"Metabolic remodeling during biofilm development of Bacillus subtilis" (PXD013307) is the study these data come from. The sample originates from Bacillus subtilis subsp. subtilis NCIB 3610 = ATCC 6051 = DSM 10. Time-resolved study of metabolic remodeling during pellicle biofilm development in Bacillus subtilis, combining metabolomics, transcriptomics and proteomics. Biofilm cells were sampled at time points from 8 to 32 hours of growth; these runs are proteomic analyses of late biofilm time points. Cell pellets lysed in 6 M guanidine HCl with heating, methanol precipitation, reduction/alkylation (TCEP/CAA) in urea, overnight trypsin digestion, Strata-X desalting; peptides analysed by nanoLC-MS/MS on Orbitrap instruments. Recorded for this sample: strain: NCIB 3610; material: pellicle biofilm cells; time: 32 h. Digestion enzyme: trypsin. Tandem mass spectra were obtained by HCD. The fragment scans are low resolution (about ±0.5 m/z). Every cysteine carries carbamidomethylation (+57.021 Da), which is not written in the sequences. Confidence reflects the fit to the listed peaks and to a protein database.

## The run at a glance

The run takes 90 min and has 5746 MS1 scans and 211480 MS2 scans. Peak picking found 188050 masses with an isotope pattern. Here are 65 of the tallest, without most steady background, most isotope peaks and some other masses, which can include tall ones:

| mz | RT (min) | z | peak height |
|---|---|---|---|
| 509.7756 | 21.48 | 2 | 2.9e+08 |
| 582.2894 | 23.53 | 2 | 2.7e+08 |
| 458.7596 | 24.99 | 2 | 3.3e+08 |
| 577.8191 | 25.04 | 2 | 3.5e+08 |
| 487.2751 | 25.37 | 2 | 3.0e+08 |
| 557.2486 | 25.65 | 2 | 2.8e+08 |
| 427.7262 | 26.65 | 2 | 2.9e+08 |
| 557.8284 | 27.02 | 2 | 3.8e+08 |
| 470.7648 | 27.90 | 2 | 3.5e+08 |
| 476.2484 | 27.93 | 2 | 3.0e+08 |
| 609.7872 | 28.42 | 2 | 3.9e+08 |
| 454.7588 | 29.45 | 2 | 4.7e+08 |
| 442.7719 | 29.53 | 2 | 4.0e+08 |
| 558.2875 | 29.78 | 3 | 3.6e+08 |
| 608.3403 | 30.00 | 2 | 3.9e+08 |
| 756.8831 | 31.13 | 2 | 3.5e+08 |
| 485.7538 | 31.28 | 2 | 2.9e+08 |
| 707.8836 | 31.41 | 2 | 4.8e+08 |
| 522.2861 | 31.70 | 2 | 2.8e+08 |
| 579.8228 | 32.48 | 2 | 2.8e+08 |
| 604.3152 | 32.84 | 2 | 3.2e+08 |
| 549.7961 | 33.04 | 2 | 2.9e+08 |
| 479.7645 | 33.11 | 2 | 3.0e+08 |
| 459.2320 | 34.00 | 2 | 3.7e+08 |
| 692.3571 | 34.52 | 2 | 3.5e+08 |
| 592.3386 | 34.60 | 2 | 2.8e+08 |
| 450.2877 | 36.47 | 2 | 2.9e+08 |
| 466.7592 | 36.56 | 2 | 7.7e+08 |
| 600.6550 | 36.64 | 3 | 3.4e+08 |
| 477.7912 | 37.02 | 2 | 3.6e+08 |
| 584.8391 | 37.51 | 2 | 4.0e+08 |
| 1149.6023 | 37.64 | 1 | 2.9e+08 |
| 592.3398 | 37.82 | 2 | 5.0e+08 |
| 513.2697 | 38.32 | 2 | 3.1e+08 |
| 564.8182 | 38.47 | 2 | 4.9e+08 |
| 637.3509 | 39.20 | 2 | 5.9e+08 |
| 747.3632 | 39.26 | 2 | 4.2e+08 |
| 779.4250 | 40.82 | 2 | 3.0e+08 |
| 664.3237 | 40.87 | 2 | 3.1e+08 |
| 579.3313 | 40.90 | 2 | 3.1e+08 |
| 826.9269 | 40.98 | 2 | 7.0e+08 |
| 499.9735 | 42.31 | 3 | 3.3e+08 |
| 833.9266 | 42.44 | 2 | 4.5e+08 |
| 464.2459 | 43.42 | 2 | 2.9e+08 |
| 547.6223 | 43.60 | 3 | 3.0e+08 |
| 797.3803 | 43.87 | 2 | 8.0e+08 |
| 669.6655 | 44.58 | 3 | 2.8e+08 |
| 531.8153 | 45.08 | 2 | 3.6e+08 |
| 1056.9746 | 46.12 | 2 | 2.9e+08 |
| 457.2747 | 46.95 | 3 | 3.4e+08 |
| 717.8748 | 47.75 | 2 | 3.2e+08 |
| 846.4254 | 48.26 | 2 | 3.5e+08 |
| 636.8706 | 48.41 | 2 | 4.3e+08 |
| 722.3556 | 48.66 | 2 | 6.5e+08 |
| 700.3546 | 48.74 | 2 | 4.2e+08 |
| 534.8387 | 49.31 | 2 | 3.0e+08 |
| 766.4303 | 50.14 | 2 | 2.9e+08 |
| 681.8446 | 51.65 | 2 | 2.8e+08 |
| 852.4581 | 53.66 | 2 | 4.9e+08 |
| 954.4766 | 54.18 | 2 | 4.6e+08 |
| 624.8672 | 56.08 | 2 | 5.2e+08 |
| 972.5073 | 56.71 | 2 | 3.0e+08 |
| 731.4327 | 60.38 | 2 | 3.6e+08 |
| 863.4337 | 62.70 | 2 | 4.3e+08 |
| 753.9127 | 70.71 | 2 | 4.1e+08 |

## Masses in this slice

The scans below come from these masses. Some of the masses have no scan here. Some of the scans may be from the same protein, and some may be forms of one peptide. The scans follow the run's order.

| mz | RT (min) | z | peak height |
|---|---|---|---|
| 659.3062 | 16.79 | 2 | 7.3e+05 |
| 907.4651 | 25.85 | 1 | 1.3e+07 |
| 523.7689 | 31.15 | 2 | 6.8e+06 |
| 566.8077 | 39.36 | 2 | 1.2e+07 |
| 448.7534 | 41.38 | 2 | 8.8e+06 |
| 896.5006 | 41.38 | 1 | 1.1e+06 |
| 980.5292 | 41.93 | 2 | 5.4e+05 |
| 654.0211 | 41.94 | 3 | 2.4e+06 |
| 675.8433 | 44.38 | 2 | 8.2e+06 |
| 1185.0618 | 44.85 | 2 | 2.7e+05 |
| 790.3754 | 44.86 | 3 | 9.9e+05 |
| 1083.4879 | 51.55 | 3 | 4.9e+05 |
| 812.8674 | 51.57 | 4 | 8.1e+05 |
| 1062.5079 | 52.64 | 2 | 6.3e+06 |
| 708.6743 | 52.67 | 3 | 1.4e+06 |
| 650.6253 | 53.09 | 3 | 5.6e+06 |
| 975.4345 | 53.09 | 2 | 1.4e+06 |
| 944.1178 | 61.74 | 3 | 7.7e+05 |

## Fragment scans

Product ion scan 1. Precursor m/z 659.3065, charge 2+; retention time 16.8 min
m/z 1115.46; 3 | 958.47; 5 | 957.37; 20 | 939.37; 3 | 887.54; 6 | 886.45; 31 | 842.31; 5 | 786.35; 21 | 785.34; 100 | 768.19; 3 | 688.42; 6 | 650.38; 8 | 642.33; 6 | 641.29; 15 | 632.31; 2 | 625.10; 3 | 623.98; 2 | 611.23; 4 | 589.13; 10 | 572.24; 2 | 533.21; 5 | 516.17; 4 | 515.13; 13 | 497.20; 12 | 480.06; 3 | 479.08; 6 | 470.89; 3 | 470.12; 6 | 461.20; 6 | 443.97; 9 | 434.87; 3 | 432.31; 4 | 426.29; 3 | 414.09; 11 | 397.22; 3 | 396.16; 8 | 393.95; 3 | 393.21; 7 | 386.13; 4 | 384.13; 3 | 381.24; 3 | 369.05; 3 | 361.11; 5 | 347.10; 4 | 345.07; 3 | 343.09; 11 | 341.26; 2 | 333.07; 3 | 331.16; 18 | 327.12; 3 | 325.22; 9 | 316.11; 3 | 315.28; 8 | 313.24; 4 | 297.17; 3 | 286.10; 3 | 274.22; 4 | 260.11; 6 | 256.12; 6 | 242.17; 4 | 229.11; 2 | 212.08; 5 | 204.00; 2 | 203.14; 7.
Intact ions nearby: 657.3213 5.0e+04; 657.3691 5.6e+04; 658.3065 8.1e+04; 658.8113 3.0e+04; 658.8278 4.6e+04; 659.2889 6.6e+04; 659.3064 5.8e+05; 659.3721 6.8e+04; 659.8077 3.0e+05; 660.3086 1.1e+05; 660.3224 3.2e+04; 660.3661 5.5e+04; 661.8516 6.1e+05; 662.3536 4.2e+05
What each peak is: 347.10 y3 +GDR | 461.20 y4 +N | 589.13 y5 +Q | 688.42 y6 +V | 785.34 y7 +P | 886.45 y8 +T | 443.97 y8++ | 957.37 y9 +A | 203.14 b2 +SD | 260.11 b3 +G | 361.11 b4 +T | 432.31 b5 +A | 533.21 b6 +T | 572.24 y5-NH3 | 939.37 y9-H2O | 242.17 b3-H2O | 343.09 b4-H2O | 414.09 b5-H2O | 515.13 b6-H2O | 333.07 a4 | 516.17 b6-H2O 13C | 786.35 y7 13C | 887.54 y8 13C | 958.47 y9 13C
Candidate: SDGTATPVQNGDR
Confidence: confident, 99%
Other candidates: none
Protein: Alpha-acetolactate decarboxylase (alsD, Q04777)

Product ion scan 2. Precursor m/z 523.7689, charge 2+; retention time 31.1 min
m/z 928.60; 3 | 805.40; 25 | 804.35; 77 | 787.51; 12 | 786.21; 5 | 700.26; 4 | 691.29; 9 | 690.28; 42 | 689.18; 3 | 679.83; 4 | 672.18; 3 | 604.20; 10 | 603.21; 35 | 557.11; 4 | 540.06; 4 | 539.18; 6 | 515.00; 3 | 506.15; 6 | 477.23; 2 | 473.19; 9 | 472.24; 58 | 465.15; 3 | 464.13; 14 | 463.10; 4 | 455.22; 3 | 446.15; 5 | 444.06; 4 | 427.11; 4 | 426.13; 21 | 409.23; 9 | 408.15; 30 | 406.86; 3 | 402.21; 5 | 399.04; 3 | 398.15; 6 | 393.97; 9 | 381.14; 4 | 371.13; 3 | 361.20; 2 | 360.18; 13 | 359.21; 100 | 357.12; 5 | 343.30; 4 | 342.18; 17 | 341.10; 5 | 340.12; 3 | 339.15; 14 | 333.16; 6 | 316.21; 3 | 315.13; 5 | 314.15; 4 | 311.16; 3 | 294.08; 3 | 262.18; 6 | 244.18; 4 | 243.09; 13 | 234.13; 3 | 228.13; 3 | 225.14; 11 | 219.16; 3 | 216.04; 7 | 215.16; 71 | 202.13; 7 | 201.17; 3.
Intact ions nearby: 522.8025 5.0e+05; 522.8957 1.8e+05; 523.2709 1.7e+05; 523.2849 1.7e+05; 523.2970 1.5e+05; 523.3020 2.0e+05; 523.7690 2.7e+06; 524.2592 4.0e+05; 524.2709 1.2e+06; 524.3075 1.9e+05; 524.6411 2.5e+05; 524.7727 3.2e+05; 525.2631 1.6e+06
What each peak is: 262.18 y2 +SR | 359.21 y3 +P | 472.24 y4 +L | 603.21 y5 +M | 690.28 y6 +S | 804.35 y7 +N | 243.09 b2 +EI | 357.12 b3 +N | 341.10 y3-H2O | 342.18 y3-NH3 | 455.22 y4-NH3 | 225.14 b2-H2O | 339.15 b3-H2O | 426.13 b4-H2O | 557.11 b5-H2O | 215.16 a2 | 360.18 y3 13C | 473.19 y4 13C | 604.20 y5 13C | 691.29 y6 13C | 805.40 y7 13C
Candidate: EINSMLPSR
Confidence: confident, 99%
Other candidates: none
Protein: Alpha-acetolactate decarboxylase (alsD, Q04777)

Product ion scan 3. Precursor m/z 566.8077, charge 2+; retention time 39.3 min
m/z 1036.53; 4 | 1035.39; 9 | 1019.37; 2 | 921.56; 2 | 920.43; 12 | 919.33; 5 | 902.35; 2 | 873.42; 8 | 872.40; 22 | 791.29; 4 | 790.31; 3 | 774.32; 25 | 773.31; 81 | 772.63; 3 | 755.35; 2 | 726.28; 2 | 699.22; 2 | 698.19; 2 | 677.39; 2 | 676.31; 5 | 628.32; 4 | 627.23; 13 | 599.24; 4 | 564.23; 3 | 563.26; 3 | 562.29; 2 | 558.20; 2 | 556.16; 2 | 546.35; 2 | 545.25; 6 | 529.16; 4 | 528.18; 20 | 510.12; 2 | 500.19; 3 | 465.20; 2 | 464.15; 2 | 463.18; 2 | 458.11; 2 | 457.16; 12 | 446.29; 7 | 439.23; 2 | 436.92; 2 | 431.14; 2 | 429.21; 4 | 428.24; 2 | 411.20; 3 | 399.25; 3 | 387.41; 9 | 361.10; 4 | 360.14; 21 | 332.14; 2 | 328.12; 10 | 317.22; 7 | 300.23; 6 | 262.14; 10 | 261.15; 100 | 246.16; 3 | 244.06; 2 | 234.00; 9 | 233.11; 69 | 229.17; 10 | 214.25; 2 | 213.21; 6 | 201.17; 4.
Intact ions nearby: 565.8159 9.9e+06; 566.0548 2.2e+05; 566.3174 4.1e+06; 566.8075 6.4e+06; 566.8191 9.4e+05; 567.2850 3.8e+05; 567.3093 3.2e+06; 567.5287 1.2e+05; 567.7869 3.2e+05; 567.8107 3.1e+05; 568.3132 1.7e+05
What each peak is: 246.16 y2 +VK | 317.22 y3 +A | 446.29 y4 +E | 545.25 y5 +V | 676.31 y6 +M | 773.31 y7 +P | 387.41 y7++ | 872.40 y8 +V | 1035.39 y9 +Y | 261.15 b2 +PY | 360.14 b3 +V | 457.16 b4 +P | 229.17 y2-NH3 | 300.23 y3-NH3 | 528.18 y5-NH3 | 755.35 y7-H2O | 439.23 b4-H2O | 233.11 a2 | 332.14 a3 | 361.10 b3 13C | 458.11 b4 13C | 529.16 y5-NH3 13C | 546.35 y5 13C | 677.39 y6 13C | 774.32 y7 13C | 873.42 y8 13C | 1036.53 y9 13C
Candidate: PYVPMVEAVK
Confidence: confident, 99%
Other candidates: none
Protein: Alpha-acetolactate decarboxylase (alsD, Q04777)

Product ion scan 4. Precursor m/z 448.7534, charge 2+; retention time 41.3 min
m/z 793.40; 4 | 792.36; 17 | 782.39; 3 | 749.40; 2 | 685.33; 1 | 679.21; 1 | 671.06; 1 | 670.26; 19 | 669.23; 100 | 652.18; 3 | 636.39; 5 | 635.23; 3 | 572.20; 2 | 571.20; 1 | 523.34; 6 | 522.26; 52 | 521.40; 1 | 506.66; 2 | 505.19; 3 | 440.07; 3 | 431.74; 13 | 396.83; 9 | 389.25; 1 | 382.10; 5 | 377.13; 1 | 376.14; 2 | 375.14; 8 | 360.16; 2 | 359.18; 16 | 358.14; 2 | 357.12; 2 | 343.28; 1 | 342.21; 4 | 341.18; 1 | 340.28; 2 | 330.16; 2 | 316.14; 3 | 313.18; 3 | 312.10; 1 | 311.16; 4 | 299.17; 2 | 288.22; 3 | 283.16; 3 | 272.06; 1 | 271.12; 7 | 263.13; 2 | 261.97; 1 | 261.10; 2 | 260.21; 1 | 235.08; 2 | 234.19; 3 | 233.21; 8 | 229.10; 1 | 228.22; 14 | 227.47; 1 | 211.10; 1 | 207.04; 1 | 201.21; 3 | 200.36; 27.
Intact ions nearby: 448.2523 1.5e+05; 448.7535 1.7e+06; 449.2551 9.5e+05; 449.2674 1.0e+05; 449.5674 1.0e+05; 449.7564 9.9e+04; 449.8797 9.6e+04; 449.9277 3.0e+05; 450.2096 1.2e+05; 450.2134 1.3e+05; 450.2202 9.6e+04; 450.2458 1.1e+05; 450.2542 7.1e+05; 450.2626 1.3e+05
What each peak is: 288.22 y2 +IR | 359.18 y3 +A | 522.26 y4 +Y | 669.23 y5 +F | 782.39 y6 +L | 228.22 b2 +NL | 375.14 b3 +F | 271.12 y2-NH3 | 342.21 y3-NH3 | 505.19 y4-NH3 | 360.16 y3 13C | 376.14 b3 13C | 523.34 y4 13C | 670.26 y5 13C
Candidate: NLFYAIR
Confidence: fairly confident, 90%
Other candidates: none
Protein: Alpha-acetolactate decarboxylase (alsD, Q04777)

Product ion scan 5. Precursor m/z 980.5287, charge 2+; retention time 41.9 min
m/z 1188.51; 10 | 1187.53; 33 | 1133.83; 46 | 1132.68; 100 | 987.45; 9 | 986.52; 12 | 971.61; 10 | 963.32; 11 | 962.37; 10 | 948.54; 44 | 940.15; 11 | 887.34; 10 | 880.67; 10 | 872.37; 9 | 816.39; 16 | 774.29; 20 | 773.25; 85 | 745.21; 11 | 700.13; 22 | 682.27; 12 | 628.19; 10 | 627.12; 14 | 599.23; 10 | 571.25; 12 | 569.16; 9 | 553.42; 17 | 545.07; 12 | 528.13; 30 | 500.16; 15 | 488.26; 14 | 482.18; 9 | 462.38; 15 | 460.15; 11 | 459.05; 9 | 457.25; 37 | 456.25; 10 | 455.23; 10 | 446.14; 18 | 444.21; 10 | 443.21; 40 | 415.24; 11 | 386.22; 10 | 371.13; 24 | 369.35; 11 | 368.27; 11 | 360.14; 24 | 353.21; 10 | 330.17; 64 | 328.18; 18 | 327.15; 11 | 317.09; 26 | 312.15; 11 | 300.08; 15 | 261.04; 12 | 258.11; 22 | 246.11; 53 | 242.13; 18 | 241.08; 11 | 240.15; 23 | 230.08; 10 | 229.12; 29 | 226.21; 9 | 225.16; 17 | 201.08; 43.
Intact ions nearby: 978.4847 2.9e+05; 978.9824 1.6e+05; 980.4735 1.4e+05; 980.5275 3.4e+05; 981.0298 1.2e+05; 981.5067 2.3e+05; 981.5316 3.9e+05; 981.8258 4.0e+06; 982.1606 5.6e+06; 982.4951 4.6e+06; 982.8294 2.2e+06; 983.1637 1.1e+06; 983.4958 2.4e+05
Relative to scan 3, this peptide measures about 827.44 Da heavier. Shared peaks include scan 3's y2, y3, y4, y7 and y8. Shifted by that mass: that scan's b3 to 1187.53 (b10 here).
What each peak is: 246.11 y2 +VK | 317.09 y3 +A | 446.14 y4 +E | 773.25 y7 +PMV | 872.37 y8 +V | 1132.68 y10 +PY | 201.08 b2 +TV | 330.17 b3 +E | 443.21 b4 +L | 571.25 b5 +Q | 700.13 b6 +E | 1187.53 b10 | 229.12 y2-NH3 | 300.08 y3-NH3 | 312.15 b3-H2O | 682.27 b6-H2O | 415.24 a4 | 971.61 p-H2O++ | 444.21 b4 13C | 774.29 y7 13C | 1133.83 y10 13C | 1188.51 b10 13C
Candidate: TVELQEKPYVPMVEAVK
Confidence: confident, 99%
Other candidates: none
Protein: Alpha-acetolactate decarboxylase (alsD, Q04777)

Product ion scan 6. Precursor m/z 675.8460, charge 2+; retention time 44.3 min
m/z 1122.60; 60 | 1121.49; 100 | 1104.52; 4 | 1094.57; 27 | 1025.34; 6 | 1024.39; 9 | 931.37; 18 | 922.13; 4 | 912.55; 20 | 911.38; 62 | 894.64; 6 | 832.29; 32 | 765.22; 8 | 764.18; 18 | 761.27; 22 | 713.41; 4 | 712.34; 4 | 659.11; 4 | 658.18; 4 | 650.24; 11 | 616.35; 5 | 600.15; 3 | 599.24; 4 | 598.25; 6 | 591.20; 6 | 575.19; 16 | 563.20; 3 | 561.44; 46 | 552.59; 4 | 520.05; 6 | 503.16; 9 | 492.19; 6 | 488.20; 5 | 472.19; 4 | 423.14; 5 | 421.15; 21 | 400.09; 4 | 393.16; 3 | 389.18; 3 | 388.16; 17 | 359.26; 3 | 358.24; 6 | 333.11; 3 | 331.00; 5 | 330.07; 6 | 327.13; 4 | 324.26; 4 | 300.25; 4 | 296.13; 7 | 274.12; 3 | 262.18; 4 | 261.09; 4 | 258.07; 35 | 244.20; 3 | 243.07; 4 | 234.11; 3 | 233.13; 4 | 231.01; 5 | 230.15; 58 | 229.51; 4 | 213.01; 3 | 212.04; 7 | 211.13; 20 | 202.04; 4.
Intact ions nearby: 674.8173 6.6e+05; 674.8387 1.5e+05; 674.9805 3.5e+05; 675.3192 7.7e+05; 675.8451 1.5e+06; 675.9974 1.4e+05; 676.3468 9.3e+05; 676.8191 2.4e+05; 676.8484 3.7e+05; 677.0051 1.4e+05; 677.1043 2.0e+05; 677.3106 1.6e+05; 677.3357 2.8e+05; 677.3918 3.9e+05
What each peak is: 274.12 y2 +VR | 388.16 y3 +N | 503.16 y4 +D | 650.24 y5 +F | 764.18 y6 +N | 911.38 y7 +F | 1024.39 y8 +I | 1121.49 y9 +P | 561.44 y9++ | 230.15 b2 +TQ | 327.13 b3 +P | 1104.52 y9-NH3 | 423.14 b4-NH3 | 202.04 a2 | 389.18 y3 13C | 765.22 y6 13C | 912.55 y7 13C | 1025.34 y8 13C | 1122.60 y9 13C
Candidate: TQPIFNFDNVR
Confidence: confident, 99%
Other candidates: none
Protein: Alpha-acetolactate decarboxylase (alsD, Q04777)

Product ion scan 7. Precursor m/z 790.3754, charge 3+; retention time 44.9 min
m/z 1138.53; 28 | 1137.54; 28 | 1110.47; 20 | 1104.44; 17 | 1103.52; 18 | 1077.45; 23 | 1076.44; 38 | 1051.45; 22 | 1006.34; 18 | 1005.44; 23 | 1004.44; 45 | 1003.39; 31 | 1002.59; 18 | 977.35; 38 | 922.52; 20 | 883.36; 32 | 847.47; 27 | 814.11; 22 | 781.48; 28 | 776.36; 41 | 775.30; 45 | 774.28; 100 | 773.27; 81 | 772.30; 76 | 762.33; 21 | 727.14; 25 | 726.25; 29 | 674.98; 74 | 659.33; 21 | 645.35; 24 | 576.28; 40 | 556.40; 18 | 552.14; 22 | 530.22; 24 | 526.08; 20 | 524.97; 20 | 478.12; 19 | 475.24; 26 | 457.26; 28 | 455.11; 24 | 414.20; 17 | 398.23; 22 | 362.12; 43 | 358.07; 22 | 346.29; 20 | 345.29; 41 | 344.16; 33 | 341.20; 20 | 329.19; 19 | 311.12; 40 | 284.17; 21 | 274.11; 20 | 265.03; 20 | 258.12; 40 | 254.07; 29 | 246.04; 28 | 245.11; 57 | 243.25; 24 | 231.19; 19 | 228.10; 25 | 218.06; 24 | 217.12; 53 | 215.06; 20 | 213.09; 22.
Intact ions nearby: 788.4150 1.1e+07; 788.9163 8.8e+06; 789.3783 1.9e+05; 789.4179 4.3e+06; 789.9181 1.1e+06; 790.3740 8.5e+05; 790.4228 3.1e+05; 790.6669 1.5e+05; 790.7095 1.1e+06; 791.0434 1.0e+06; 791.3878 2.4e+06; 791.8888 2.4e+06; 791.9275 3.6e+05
What each peak is: 362.12 y3 +SQK | 475.24 y4 +I | 576.28 y5 +T | 776.36 y7 +TV | 1051.45 y9 +DC | 552.14 b6 | 977.35 b9 +FDY | 1076.44 b10 +V | 1004.44 b18++ | 258.12 y2-NH3 | 344.16 y3-H2O | 457.26 y4-H2O | 1077.45 b10 13C
Candidate: NSGGHVFDYVLEDCTVTISQK
Confidence: confident, 99%
Other candidates: none
Protein: Alpha-acetolactate decarboxylase (alsD, Q04777)

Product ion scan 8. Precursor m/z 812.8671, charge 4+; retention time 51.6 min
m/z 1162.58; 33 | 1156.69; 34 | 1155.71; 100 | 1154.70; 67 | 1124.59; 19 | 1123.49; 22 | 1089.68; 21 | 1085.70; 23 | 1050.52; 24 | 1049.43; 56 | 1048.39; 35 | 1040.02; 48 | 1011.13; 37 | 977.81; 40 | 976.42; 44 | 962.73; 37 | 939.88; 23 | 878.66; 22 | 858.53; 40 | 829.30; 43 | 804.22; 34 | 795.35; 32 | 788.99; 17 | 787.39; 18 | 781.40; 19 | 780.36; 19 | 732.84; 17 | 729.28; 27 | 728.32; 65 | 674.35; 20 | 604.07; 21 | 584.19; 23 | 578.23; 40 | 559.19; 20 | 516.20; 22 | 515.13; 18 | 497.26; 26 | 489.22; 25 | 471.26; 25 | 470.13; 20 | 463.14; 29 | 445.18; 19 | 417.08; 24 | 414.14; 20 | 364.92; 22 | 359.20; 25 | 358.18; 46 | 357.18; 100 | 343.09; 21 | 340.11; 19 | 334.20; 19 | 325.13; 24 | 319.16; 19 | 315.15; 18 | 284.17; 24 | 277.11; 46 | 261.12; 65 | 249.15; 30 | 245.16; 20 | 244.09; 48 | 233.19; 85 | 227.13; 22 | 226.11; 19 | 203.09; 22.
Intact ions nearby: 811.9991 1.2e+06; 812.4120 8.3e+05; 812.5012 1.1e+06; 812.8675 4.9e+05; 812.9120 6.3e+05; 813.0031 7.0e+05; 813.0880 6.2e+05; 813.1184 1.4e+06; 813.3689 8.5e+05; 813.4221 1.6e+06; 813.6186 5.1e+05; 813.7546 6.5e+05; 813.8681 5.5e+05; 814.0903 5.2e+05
What each peak is: 284.17 y2 +HK | 516.20 y4 +MT | 728.32 y6 +PD | 829.30 y7 +T | 976.42 y8 +F | 1123.49 y9 +F | 203.09 b2 +SD | 343.09 b4-H2O | 414.14 b5-H2O | 939.88 b18++ or y24+++ | 1124.59 y9 13C
Candidate: SDGTATPVQNGDRSPFCSFTFFTPDMTHK
Confidence: fairly confident, 90%
Other candidates: none
Protein: Alpha-acetolactate decarboxylase (alsD, Q04777)

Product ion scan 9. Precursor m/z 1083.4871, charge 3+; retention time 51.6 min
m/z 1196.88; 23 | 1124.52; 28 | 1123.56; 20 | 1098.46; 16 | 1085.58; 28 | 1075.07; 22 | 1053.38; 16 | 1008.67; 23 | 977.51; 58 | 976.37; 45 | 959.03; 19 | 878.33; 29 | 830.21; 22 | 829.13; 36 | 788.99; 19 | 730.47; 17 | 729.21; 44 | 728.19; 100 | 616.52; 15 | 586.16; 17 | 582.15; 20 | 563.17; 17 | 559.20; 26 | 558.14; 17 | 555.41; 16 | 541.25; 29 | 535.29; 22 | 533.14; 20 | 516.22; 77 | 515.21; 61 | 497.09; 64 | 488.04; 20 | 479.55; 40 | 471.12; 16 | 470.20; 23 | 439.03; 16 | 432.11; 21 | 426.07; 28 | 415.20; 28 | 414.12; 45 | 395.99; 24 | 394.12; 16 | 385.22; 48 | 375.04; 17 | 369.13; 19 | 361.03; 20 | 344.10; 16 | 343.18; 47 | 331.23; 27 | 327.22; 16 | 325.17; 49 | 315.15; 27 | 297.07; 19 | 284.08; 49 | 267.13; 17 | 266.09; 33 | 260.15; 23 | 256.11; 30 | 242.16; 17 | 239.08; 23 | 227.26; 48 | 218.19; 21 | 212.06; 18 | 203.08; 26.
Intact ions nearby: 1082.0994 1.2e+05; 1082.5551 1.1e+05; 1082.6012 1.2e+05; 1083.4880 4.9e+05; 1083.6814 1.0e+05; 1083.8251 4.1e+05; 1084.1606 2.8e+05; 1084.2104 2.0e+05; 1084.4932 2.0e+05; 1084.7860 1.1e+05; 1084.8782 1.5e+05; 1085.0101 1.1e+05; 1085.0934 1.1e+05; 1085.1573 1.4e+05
The same neutral mass as scan 8, in a different charge state and at about the same time. The peaks in common include that scan's b2, y2, y4, y6, y7, y8 and y9.
What each peak is: 284.08 y2 +HK | 385.22 y3 +T | 516.22 y4 +M | 728.19 y6 +PD | 829.13 y7 +T | 976.37 y8 +F | 1123.56 y9 +F | 1053.38 y17++ | 203.08 b2 +SD | 260.15 b3 +G | 361.03 b4 +T | 432.11 b5 +A | 533.14 b6 +T | 266.09 y2-H2O | 414.12 b5-H2O | 830.21 y7 13C
Candidate: SDGTATPVQNGDRSPFCSFTFFTPDMTHK
Confidence: confident, 99%
Other candidates: none
Protein: Alpha-acetolactate decarboxylase (alsD, Q04777)

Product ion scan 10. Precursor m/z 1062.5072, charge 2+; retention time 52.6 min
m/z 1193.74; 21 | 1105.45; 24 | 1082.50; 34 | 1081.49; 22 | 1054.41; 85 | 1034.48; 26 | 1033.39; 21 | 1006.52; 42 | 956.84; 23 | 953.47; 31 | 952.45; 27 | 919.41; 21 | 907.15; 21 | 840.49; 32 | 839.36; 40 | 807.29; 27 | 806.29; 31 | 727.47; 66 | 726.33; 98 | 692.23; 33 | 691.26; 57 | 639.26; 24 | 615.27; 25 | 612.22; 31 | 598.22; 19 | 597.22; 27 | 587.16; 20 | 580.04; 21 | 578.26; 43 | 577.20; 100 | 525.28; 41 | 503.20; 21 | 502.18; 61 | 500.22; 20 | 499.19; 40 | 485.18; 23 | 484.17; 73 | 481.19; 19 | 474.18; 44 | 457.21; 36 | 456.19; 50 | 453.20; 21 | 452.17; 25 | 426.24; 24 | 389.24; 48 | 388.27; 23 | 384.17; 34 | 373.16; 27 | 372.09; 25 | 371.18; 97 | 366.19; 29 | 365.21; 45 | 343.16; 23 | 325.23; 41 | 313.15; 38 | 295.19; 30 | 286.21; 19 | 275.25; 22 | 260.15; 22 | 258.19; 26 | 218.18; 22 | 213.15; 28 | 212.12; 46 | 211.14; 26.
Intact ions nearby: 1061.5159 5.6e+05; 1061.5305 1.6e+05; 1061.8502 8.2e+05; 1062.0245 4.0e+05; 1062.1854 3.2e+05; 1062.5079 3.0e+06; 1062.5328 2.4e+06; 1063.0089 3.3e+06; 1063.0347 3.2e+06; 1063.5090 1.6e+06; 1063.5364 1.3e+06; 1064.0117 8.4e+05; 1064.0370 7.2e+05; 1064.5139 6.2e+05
What each peak is: 218.18 y2 +AK | 365.21 y3 +F | 577.20 y5 +PD | 691.26 y6 +N | 806.29 y7 +D | 919.41 y8 +L | 1033.39 y9 +N | 211.14 b2 +LP | 325.23 b3 +N | 426.24 b4 +T | 612.22 b6 +AD | 578.26 y5 13C | 692.23 y6 13C
Candidate: LPNTADFFNANLDNPDFAK
Confidence: confident, 99%
Other candidates: none
Protein: Alpha-acetolactate decarboxylase (alsD, Q04777)

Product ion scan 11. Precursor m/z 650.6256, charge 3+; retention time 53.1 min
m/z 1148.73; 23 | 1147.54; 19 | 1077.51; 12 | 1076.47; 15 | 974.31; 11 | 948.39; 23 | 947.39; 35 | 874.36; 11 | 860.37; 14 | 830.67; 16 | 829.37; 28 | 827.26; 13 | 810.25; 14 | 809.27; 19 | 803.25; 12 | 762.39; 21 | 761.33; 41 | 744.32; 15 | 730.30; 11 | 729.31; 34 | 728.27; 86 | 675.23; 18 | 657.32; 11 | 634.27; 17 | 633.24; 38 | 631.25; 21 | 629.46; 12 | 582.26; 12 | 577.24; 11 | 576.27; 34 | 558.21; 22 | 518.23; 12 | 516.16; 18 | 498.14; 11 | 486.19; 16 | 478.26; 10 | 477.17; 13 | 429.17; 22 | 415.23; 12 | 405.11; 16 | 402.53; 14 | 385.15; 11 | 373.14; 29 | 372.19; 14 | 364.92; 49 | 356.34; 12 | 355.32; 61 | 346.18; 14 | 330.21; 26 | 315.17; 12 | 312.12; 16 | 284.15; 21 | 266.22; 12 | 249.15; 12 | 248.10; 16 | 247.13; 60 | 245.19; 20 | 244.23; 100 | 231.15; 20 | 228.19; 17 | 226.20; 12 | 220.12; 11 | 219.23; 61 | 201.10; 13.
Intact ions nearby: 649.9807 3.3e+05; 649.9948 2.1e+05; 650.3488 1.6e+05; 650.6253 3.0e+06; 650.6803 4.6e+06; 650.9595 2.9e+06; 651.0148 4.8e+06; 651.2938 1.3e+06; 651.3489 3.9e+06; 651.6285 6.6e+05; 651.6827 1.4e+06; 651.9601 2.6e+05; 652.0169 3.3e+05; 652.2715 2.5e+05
Against scan 8, the neutral mass is about 1298.58 Da lighter. Recurring here: that scan's y2, y4, y6 and y7.
What each peak is: 284.15 y2 +HK | 385.15 y3 +T | 516.16 y4 +M | 631.25 y5 +D | 728.27 y6 +P | 364.92 y6++ | 829.37 y7 +T | 415.23 y7++ | 827.26 b7 | 974.31 b8 +F | 266.22 y2-H2O | 498.14 y4-H2O | 809.27 b7-H2O | 729.31 y6 13C
Candidate: SPFCSFTFFTPDMTHK
Confidence: confident, 99%
Other candidates: none
Protein: Alpha-acetolactate decarboxylase (alsD, Q04777)

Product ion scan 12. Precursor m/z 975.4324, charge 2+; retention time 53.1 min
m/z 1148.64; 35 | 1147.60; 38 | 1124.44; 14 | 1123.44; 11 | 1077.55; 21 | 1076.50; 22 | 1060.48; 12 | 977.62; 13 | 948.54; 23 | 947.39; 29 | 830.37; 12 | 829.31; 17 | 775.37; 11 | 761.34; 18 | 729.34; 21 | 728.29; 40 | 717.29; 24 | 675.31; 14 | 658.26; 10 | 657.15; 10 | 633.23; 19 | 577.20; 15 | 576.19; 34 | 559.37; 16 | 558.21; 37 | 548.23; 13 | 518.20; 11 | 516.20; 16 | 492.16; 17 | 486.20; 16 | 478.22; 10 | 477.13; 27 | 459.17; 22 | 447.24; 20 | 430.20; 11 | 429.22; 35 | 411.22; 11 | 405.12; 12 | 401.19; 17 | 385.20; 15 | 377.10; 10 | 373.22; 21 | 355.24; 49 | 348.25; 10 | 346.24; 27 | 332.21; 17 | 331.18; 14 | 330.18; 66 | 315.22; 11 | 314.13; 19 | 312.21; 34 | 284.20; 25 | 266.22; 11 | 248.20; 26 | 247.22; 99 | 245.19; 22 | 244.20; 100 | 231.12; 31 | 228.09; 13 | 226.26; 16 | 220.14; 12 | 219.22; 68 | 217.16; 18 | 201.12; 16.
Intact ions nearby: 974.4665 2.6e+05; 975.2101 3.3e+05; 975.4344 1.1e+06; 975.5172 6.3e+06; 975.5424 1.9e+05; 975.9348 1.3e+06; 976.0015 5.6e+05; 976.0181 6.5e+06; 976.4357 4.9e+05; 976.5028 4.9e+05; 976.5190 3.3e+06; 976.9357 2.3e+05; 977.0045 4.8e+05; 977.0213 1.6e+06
The same neutral mass as scan 11, at another charge and at about the same time. Recurring here: scan 11's y2, y3, y4, y6 and y7.
What each peak is: 284.20 y2 +HK | 385.20 y3 +T | 516.20 y4 +M | 728.29 y6 +PD | 829.31 y7 +T | 1123.44 y9 +FF | 332.21 b3 +SPF | 492.16 b4 +C | 266.22 y2-H2O | 314.13 b3-H2O | 729.34 y6 13C
Candidate: SPFCSFTFFTPDMTHK
Confidence: fairly confident, 90%
Other candidates: none
Protein: Alpha-acetolactate decarboxylase (alsD, Q04777)

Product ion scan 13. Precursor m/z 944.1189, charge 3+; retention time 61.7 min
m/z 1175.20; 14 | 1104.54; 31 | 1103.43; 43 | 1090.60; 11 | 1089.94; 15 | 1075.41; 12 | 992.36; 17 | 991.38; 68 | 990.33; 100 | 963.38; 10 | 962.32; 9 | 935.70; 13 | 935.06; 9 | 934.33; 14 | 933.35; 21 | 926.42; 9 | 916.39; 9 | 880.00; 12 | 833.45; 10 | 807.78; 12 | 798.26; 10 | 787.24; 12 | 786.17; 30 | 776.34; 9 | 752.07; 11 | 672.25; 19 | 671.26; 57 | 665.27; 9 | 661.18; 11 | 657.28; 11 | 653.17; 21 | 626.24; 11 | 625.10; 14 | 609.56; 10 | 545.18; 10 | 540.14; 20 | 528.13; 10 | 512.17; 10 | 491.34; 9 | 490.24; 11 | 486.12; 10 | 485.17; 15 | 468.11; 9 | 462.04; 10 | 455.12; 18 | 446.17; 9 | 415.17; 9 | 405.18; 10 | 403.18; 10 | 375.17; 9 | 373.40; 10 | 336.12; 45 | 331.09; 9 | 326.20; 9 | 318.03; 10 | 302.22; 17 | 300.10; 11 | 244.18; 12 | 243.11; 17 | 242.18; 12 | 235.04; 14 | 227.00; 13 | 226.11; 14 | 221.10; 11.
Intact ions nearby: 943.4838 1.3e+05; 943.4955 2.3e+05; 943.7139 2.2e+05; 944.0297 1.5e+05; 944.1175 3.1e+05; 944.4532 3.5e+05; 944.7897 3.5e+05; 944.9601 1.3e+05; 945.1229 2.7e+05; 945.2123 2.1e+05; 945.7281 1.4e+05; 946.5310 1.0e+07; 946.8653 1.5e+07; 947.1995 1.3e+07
What each peak is: 485.17 y3 +FYR | 243.11 y3++ | 671.26 y5 +GE | 786.17 y6 +D | 933.35 y7 +F | 990.33 y8 +G | 1103.43 y9 +I | 880.00 y15++ | 1089.94 y19++ | 221.10 b2 +YG | 540.14 b5 +DFG | 653.17 b6 +I | 657.28 b12++ | 807.78 b15++ +DGE | 468.11 y3-NH3 | 318.03 b3-H2O | 455.12 a4 | 512.17 a5 | 336.12 b3 or y5++ | 672.25 y5 13C | 787.24 y6 13C | 934.33 y7 13C | 991.38 y8 13C | 1104.54 y9 13C
Candidate: YGDFGIGTFNKLDGELIGFDGEFYR
Confidence: confident, 99%
Other candidates: none
Protein: Alpha-acetolactate decarboxylase (alsD, Q04777)

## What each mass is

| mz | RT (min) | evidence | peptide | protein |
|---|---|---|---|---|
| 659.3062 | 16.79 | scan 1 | SDGTATPVQNGDR | alsD |
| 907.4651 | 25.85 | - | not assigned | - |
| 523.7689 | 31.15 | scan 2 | EINSMLPSR | alsD |
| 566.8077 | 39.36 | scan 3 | PYVPMVEAVK | alsD |
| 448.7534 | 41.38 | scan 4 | NLFYAIR | alsD |
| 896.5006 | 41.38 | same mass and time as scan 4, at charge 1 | NLFYAIR | alsD |
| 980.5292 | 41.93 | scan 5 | TVELQEKPYVPMVEAVK | alsD |
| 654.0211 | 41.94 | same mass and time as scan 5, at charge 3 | TVELQEKPYVPMVEAVK | alsD |
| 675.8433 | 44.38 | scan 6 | TQPIFNFDNVR | alsD |
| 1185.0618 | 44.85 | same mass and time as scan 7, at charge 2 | NSGGHVFDYVLEDCTVTISQK | alsD |
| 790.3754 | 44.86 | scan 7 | NSGGHVFDYVLEDCTVTISQK | alsD |
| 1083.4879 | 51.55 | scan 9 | SDGTATPVQNGDRSPFCSFTFFTPDMTHK | alsD |
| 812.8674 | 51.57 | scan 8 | SDGTATPVQNGDRSPFCSFTFFTPDMTHK | alsD |
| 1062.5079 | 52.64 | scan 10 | LPNTADFFNANLDNPDFAK | alsD |
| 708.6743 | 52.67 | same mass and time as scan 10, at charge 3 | LPNTADFFNANLDNPDFAK | alsD |
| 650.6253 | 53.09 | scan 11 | SPFCSFTFFTPDMTHK | alsD |
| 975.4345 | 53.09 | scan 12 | SPFCSFTFFTPDMTHK | alsD |
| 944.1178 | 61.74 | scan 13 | YGDFGIGTFNKLDGELIGFDGEFYR | alsD |

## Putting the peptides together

- Scans 1, 2, 3, 4, 5, 6, 7, 8, 9, 10, 11, 12 and 13: 11 peptides of Alpha-acetolactate decarboxylase (alsD, Q04777). These scans cover residues 48-72, 75-103, 116-131, 143-170, 200-220 and 227-245 of its 255 residues.